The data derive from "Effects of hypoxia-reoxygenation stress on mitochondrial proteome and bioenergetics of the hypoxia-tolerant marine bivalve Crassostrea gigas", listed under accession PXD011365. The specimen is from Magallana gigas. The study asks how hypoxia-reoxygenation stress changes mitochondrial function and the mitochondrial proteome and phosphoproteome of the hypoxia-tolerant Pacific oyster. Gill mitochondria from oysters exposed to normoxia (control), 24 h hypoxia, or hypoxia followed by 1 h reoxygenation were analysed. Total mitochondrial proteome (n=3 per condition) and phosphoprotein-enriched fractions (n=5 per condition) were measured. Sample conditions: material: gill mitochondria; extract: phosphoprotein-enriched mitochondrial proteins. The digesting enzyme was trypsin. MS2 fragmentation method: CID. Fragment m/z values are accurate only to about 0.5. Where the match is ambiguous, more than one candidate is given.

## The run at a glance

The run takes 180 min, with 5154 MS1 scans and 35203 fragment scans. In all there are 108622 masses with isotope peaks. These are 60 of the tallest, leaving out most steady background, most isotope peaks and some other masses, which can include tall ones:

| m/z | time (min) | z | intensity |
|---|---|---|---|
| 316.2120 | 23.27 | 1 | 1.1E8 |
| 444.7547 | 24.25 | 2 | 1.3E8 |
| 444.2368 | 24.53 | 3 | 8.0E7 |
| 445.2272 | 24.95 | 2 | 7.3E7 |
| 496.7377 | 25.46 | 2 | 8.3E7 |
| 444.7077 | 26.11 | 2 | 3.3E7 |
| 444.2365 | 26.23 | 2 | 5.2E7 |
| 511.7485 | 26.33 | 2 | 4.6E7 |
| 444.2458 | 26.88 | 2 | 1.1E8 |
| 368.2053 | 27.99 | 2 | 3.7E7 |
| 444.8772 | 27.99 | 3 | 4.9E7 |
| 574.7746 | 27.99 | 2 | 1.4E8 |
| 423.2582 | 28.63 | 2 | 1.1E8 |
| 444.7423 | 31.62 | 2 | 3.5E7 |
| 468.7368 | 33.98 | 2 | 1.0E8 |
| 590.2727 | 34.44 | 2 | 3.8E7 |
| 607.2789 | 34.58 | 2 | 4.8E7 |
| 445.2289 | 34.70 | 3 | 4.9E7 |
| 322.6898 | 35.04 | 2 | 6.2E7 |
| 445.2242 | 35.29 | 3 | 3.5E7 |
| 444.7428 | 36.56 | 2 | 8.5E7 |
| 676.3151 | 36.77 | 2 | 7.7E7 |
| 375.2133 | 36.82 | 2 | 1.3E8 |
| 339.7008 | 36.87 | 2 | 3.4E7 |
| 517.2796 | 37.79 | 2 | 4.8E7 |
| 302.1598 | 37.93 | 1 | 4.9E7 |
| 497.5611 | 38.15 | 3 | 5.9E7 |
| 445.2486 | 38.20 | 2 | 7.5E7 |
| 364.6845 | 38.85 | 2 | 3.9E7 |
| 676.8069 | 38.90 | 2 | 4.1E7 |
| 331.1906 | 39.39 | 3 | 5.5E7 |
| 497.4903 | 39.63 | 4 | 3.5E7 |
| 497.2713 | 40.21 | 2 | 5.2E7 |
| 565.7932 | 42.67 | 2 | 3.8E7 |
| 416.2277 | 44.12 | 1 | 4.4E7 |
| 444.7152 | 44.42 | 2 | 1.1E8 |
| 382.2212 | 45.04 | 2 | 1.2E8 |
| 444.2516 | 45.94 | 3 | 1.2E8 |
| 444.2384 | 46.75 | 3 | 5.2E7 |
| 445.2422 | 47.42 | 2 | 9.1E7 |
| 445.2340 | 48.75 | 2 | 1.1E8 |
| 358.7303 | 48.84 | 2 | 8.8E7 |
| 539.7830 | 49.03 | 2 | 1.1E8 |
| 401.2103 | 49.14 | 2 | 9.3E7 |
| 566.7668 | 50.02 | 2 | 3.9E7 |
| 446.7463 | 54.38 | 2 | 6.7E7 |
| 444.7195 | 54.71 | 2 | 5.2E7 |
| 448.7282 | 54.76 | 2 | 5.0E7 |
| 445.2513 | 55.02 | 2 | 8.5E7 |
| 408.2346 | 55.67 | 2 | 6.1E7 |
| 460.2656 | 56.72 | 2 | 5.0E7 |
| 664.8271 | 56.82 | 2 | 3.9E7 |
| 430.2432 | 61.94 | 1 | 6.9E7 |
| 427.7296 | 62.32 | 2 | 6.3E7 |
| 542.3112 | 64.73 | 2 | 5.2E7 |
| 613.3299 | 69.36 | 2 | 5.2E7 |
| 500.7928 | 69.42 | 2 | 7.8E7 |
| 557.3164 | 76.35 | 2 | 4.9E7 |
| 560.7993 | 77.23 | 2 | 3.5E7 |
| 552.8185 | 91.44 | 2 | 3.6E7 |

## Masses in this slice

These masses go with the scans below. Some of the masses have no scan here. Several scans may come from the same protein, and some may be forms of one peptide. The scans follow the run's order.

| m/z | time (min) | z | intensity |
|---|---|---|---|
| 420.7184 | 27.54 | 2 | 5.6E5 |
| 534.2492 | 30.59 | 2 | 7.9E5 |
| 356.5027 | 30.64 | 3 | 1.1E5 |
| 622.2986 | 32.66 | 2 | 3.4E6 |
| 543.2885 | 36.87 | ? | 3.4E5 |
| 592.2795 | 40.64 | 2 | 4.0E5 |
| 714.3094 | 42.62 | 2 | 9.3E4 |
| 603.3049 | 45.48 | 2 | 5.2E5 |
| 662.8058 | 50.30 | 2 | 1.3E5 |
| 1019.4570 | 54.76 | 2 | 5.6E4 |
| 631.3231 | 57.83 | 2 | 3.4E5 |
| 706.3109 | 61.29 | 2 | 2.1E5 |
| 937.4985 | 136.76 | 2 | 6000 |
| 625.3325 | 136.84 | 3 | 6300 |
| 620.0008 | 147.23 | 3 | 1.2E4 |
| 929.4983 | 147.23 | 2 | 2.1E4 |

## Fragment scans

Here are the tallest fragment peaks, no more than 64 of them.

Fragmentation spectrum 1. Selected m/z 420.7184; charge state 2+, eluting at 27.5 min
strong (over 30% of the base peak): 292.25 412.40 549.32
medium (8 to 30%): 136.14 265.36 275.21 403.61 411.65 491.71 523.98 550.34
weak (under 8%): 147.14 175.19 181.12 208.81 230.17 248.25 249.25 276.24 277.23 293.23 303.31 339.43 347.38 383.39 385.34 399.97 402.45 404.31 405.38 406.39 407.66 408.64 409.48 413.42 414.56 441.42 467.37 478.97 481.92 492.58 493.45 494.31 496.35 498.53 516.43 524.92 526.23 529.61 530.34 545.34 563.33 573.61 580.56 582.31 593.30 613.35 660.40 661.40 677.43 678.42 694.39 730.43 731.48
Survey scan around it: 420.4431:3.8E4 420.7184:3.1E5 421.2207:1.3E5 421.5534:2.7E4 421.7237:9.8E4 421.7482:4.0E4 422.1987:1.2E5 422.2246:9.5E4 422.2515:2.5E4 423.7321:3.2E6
Assignments:
147.14 y1
248.25 y2
549.32 y5
292.25 b2
593.30 b5
660.40 y6-NH3
275.21 b2-NH3 or y5++
411.65 p-H2O++
550.34 y5 isotope
661.40 y6-NH3 isotope
Candidate: YQMAVTK
Estimated confidence: favoured, 65%
Could also be: none in contention

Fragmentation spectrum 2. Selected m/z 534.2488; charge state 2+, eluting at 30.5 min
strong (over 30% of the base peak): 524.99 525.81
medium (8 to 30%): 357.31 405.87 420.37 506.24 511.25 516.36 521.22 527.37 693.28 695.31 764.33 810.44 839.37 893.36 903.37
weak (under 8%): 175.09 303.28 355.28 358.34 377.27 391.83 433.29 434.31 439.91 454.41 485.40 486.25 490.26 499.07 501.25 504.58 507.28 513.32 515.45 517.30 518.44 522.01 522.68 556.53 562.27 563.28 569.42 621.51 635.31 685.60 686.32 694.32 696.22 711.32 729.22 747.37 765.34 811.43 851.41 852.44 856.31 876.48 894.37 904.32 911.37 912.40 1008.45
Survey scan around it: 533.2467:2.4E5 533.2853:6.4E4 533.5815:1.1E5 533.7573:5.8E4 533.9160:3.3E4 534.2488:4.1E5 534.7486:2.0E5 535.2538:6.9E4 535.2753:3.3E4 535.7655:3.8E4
Assignments:
175.09 y1
506.24 y4
635.31 y5
911.37 y7
433.29 b3
562.27 b4
693.28 b5
893.36 b7
764.33 y6 or b6
524.99 p-H2O++
507.28 y4 isotope
563.28 b4 isotope
694.32 b5 isotope
912.40 y7 isotope
Candidate: RFEEMAER
Estimated confidence: secure, 99%
Could also be: none in contention

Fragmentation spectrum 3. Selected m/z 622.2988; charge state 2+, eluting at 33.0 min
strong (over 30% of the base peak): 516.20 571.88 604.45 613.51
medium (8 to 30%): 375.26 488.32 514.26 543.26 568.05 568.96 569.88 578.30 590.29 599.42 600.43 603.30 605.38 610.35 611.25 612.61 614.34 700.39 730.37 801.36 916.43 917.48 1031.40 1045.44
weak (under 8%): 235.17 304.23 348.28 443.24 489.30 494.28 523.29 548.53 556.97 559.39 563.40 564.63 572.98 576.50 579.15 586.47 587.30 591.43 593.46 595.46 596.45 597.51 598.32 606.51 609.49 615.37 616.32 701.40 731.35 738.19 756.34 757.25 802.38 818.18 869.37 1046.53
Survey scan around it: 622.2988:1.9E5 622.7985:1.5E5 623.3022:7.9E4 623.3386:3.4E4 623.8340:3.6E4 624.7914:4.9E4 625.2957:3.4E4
Assignments:
304.23 y2
375.26 y3
488.32 y4
616.32 y5
730.37 y6
801.36 y7
916.43 y8
1045.44 y9
523.29 y9++
571.88 y10++
443.24 b4
514.26 b5
756.34 b7
869.37 b8
613.51 p-H2O++
489.30 y4 isotope
731.35 y6 isotope
802.38 y7 isotope
917.48 y8 isotope
1046.53 y9 isotope
Candidate: TPEDANQIAER
Estimated confidence: secure, 99%
Could also be: none in contention

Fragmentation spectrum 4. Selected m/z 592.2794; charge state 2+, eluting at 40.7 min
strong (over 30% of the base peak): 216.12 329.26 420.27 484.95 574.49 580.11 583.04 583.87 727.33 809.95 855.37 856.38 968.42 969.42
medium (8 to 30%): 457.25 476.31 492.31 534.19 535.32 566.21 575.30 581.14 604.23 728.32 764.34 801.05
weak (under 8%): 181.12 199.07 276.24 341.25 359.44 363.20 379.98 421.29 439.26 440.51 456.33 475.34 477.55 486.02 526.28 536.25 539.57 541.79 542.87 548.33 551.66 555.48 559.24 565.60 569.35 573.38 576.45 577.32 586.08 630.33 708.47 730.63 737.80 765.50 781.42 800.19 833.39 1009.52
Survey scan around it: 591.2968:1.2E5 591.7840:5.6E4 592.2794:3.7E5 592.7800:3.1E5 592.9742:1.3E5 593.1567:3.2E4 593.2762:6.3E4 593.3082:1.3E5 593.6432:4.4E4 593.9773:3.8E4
Assignments:
276.24 y2
363.20 y3
420.27 y4
580.11 y5
727.33 y6
855.37 y7
968.42 y8
484.95 y8++
216.12 b2
329.26 b3
457.25 b4
604.23 b5
764.34 b6
1009.52 b9
199.07 b2-NH3
439.26 b4-H2O
583.04 p-H2O++
421.29 y4 isotope
581.14 y5 isotope
728.32 y6 isotope
765.50 b6 isotope
856.38 y7 isotope
969.42 y8 isotope
Candidate: SQIQFC[+57.0215]GSTR
Estimated confidence: secure, 99%
Could also be: none in contention

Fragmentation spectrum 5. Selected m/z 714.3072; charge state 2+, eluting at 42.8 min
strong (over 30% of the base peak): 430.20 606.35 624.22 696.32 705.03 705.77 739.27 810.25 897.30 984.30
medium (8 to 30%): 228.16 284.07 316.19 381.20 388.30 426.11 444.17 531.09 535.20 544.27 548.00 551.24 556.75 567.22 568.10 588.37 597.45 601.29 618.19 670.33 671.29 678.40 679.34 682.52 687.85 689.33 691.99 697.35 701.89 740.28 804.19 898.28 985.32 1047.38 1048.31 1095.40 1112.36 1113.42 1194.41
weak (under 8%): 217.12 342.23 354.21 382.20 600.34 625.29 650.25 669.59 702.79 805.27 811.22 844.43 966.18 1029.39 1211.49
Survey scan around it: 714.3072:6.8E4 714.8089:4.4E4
Assignments:
381.20 y3
567.22 y4
624.22 y5
739.27 y6
810.25 y7
897.30 y8
984.30 y9
1112.36 y10
556.75 y10++
1211.49 y11
606.35 y11++
316.19 b3
444.17 b4
531.09 b5
618.19 b6
689.33 b7
804.19 b8
1047.38 b10
1194.41 b11
966.18 y9-H2O
1095.40 y10-NH3
426.11 b4-H2O
600.34 b6-H2O
1029.39 b10-H2O
671.29 b7-H2O or y12++
705.03 p-H2O++
382.20 y3 isotope
625.29 y5 isotope
740.28 y6 isotope
805.27 b8 isotope
811.22 y7 isotope
898.28 y8 isotope
985.32 y9 isotope
1048.31 b10 isotope
1113.42 y10 isotope
Candidate: SEVQSSADGWM[+15.9949]SK
Estimated confidence: secure, 99%
Could also be: none in contention

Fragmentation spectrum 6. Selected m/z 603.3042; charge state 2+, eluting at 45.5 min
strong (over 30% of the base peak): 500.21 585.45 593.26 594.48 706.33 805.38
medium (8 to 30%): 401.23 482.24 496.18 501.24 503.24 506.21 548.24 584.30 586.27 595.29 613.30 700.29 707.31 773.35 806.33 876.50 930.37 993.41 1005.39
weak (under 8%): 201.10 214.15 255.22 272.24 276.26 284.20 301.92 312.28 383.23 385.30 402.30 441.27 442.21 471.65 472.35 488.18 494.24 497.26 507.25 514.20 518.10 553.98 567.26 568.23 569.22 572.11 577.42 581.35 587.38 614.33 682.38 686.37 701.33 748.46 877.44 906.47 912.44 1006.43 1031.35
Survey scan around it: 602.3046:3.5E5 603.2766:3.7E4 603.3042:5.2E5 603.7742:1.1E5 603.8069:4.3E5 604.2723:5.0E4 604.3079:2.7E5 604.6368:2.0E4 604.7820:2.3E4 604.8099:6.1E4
Assignments:
276.26 y2
506.21 y4
593.26 y5
706.33 y6
805.38 y7
876.50 y8
1005.39 y9
503.24 y9++
201.10 b2
401.23 b4
500.21 b5
613.30 b6
700.29 b7
930.37 b9
1031.35 b10
488.18 y4-H2O
383.23 b4-H2O
482.24 b5-H2O
682.38 b7-H2O
912.44 b9-H2O
594.48 p-H2O++
402.30 b4 isotope
501.24 b5 isotope
507.25 y4 isotope
614.33 b6 isotope
701.33 b7 isotope
707.31 y6 isotope
806.33 y7 isotope
877.44 y8 isotope
1006.43 y9 isotope
Candidate: VTEAVLSDDTR
Estimated confidence: secure, 99%
Could also be: none in contention

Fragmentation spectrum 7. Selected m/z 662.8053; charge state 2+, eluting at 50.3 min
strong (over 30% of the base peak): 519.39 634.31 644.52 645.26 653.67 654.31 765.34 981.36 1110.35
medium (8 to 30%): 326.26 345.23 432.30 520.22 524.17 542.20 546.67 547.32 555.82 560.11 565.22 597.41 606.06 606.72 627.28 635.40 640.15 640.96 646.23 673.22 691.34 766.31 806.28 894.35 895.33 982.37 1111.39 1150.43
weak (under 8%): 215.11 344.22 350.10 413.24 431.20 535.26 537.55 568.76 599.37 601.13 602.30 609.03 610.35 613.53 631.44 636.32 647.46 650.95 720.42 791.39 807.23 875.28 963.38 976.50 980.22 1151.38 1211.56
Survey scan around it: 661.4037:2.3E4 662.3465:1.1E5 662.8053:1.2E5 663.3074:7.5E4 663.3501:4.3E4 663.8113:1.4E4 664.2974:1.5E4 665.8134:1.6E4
Assignments:
345.23 y3
432.30 y4
519.39 y5
634.31 y6
765.34 y7
894.35 y8
981.36 y9
1110.35 y10
555.82 y10++
1211.56 y11
606.72 y11++
215.11 b2
344.22 b3
431.20 b4
560.11 b5
691.34 b6
806.28 b7
980.22 b9
1150.43 b11
546.67 y10-H2O++
597.41 y11-H2O++
326.26 b3-H2O
413.24 b4-H2O
542.20 b5-H2O
673.22 b6-H2O
875.28 b8-H2O
653.67 p-H2O++
520.22 y5 isotope
635.40 y6 isotope
766.31 y7 isotope
807.23 b7 isotope
895.33 y8 isotope
982.37 y9 isotope
1111.39 y10 isotope
1151.38 b11 isotope
Candidate: LTESEMDSSGIR
Estimated confidence: secure, 99%
Could also be: none in contention

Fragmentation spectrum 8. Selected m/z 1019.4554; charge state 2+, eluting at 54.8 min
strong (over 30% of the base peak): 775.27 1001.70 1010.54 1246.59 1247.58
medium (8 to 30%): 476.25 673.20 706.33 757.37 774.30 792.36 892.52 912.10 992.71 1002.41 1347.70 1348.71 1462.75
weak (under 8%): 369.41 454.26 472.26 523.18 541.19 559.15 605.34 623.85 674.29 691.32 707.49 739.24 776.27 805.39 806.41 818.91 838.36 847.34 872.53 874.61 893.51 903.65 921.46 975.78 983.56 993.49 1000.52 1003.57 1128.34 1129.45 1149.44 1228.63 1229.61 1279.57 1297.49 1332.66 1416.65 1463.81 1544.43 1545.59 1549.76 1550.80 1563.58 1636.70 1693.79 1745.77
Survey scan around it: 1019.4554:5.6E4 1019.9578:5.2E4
Assignments:
476.25 y4
605.34 y5
706.33 y6
805.39 y7
892.52 y8
1246.59 y11
623.85 y11++
1347.70 y12
1462.75 y13
1549.76 y14
1636.70 y15
818.91 y15++
1693.79 y16
847.34 y16++
912.10 y17++
691.32 b7
792.36 b8
1332.66 b13
1228.63 y11-H2O
472.26 b5-NH3
559.15 b6-NH3
673.20 b7-H2O
774.30 b8-H2O
1000.52 b10-NH3
1129.45 b11-NH3
1416.65 b14-NH3
1745.77 b17-NH3
775.27 b8-NH3 or y14++
1010.54 p-H2O++
707.49 y6 isotope
806.41 y7 isotope
893.51 y8 isotope
1247.58 y11 isotope
1348.71 y12 isotope
1463.81 y13 isotope
1550.80 y14 isotope
Candidate: QSEGSSDTPQESVTETVEK
Estimated confidence: secure, 99%
Could also be: none in contention

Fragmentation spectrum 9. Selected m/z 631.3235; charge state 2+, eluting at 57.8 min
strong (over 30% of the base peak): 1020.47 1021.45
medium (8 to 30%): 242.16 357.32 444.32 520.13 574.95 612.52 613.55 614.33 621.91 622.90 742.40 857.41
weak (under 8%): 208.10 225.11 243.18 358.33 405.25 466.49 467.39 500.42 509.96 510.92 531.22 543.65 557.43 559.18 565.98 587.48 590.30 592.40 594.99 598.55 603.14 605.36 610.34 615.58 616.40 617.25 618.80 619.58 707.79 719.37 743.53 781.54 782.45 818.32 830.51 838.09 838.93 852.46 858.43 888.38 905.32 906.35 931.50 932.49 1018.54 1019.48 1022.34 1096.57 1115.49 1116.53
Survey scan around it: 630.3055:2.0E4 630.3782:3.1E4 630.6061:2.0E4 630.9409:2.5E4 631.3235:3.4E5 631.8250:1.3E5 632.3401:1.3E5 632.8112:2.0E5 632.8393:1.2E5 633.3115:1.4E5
Assignments:
357.32 y3
444.32 y4
531.22 y5
742.40 y7
857.41 y8
1020.47 y9
574.95 y10++
242.16 b2
405.25 b3
520.13 b4
818.32 b7
905.32 b8
1115.49 b10
610.34 y6-H2O
225.11 b2-NH3
617.25 b5-NH3
888.38 b8-NH3
358.33 y3 isotope
743.53 y7 isotope
858.43 y8 isotope
906.35 b8 isotope
1021.45 y9 isotope
1116.53 b10 isotope
Candidate: LQYDNPSSPLK
Estimated confidence: uncertain, 60%
Could also be: LQYDSPNSPLK - outside chance, 35%
Another sequence also explains some of the peaks.

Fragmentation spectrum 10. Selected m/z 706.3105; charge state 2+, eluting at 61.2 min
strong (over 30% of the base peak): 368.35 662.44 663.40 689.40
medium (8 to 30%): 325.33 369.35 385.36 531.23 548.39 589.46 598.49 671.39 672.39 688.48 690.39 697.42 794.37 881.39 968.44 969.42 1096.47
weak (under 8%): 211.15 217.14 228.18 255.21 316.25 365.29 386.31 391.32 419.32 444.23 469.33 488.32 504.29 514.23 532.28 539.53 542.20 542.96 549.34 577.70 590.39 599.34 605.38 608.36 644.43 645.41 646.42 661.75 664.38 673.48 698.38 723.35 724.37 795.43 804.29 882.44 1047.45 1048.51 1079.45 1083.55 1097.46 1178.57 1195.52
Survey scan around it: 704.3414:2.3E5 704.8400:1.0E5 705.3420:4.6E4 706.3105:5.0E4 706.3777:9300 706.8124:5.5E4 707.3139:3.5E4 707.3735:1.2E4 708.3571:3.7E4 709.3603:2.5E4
Against scan 5, this peptide measures about 15.99 Da lighter. The peaks in common include that scan's b3, b4, b5, b7, b8 and b10. Shifted by that mass: scan 5's y3 to 365.29, y5 to 608.36, y6 to 723.35, y7 to 794.37, y8 to 881.39.
Assignments:
365.29 y3
608.36 y5
723.35 y6
794.37 y7
881.39 y8
968.44 y9
1096.47 y10
1195.52 y11
598.49 y11++
316.25 b3
444.23 b4
531.23 b5
689.40 b7
804.29 b8
1047.45 b10
1079.45 y10-NH3
589.46 y11-H2O++
514.23 b5-NH3
671.39 b7-H2O
672.39 b7-NH3
697.42 p-H2O++
673.48 b7-NH3 isotope
690.39 b7 isotope
724.37 y6 isotope
795.43 y7 isotope
882.44 y8 isotope
969.42 y9 isotope
1048.51 b10 isotope
1097.46 y10 isotope
Candidate: SEVQSSADGWMSK
Estimated confidence: secure, 99%
Could also be: none in contention

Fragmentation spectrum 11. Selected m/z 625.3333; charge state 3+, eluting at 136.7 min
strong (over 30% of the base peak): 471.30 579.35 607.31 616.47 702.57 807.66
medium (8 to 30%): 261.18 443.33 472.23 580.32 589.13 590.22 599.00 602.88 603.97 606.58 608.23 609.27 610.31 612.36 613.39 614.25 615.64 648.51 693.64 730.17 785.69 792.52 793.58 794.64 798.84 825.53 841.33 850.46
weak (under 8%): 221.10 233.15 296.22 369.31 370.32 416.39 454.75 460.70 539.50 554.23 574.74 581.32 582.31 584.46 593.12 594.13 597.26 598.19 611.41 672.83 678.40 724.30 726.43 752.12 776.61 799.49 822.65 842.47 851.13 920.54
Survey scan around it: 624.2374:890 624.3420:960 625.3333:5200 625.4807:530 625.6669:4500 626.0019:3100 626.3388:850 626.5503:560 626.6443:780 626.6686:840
Assignments:
416.39 y3
579.35 y4
678.40 y5
792.52 y6
920.54 y7
574.74 y9++
702.57 y12++
807.66 y14++
261.18 b2
471.30 b4
726.43 b7
841.33 b8
599.00 b11++
648.51 b12++
730.17 b13++
850.46 b15++
616.47 y10-H2O++
607.31 b6-H2O
233.15 a2
443.33 a4
472.23 b4 isotope
580.32 y4 isotope
793.58 y6 isotope
842.47 b8 isotope
Candidate: M[+15.9949]LPIPGTDLQNVYQLR
Estimated confidence: secure, 99%
Could also be: none in contention

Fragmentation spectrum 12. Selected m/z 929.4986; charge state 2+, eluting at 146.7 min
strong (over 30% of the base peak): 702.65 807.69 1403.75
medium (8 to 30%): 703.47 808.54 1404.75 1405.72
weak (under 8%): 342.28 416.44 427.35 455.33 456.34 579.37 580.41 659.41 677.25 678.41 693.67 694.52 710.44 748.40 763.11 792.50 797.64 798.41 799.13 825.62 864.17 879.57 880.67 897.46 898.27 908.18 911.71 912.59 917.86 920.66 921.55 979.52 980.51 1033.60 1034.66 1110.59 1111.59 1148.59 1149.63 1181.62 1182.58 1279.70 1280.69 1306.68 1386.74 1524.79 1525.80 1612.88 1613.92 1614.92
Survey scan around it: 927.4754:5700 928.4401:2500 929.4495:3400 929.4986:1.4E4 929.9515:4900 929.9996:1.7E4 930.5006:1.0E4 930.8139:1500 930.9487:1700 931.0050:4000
Against scan 11, this peptide measures about 16.00 Da lighter. Recurring here: scan 11's y4, y5, y6, y12++ and y14++. Shifted by that mass: scan 11's b4 to 455.33.
Assignments:
579.37 y4
678.41 y5
792.50 y6
1033.60 y8
1148.59 y9
1403.75 y12
702.65 y12++
1613.92 y14
807.69 y14++
864.17 y15++
342.28 b3
455.33 b4
1279.70 b12
798.41 y14-H2O++
427.35 a4
456.34 b4 isotope
580.41 y4 isotope
1034.66 y8 isotope
1149.63 y9 isotope
1404.75 y12 isotope
1614.92 y14 isotope
Candidate: MLPIPGTDLQNVYQLR
Estimated confidence: secure, 99%
Could also be: none in contention

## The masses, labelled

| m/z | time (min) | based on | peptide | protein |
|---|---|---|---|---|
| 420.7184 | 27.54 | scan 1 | YQMAVTK (uncertain) | Amine oxidase (A0A8W8M932), if the peptide is right |
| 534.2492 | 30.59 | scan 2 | RFEEMAER | High mobility group protein DSP1 (K1RFU8) |
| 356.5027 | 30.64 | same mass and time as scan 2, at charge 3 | RFEEMAER | High mobility group protein DSP1 (K1RFU8) |
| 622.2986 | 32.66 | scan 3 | TPEDANQIAER | Apoptosis-inducing factor 3 (K1QFI3) |
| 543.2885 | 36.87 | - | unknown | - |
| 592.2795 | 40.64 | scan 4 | SQIQFC[+57.0215]GSTR | Amine oxidase (A0A8W8M932) |
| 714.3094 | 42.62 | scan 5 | SEVQSSADGWM[+15.9949]SK | a variant or close relative of Apoptosis-inducing factor 3 (K1QFI3) |
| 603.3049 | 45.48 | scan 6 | VTEAVLSDDTR | Apoptosis-inducing factor 3 (K1QFI3) |
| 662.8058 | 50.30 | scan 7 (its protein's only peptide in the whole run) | LTESEMDSSGIR | HIG1 domain-containing protein (A0A8W8NET8) (rests on one peptide) |
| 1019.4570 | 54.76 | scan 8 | QSEGSSDTPQESVTETVEK | Apoptosis-inducing factor 3 (K1QFI3) |
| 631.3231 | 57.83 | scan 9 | LQYDNPSSPLK (uncertain) | Amine oxidase (A0A8W8M932), if the peptide is right |
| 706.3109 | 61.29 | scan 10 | SEVQSSADGWMSK | a variant or close relative of Apoptosis-inducing factor 3 (K1QFI3) |
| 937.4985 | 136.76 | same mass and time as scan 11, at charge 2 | M[+15.9949]LPIPGTDLQNVYQLR | Apoptosis-inducing factor 3 (K1QFI3) |
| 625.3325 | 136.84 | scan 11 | M[+15.9949]LPIPGTDLQNVYQLR | Apoptosis-inducing factor 3 (K1QFI3) |
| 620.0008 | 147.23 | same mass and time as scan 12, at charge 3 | MLPIPGTDLQNVYQLR | Apoptosis-inducing factor 3 (K1QFI3) |
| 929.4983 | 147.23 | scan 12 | MLPIPGTDLQNVYQLR | Apoptosis-inducing factor 3 (K1QFI3) |

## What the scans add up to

- Scans 3, 5, 6, 8, 10, 11 and 12: 5 peptides of Apoptosis-inducing factor 3 (CGI_10006300, K1QFI3, Magallana gigas) or of its close relatives.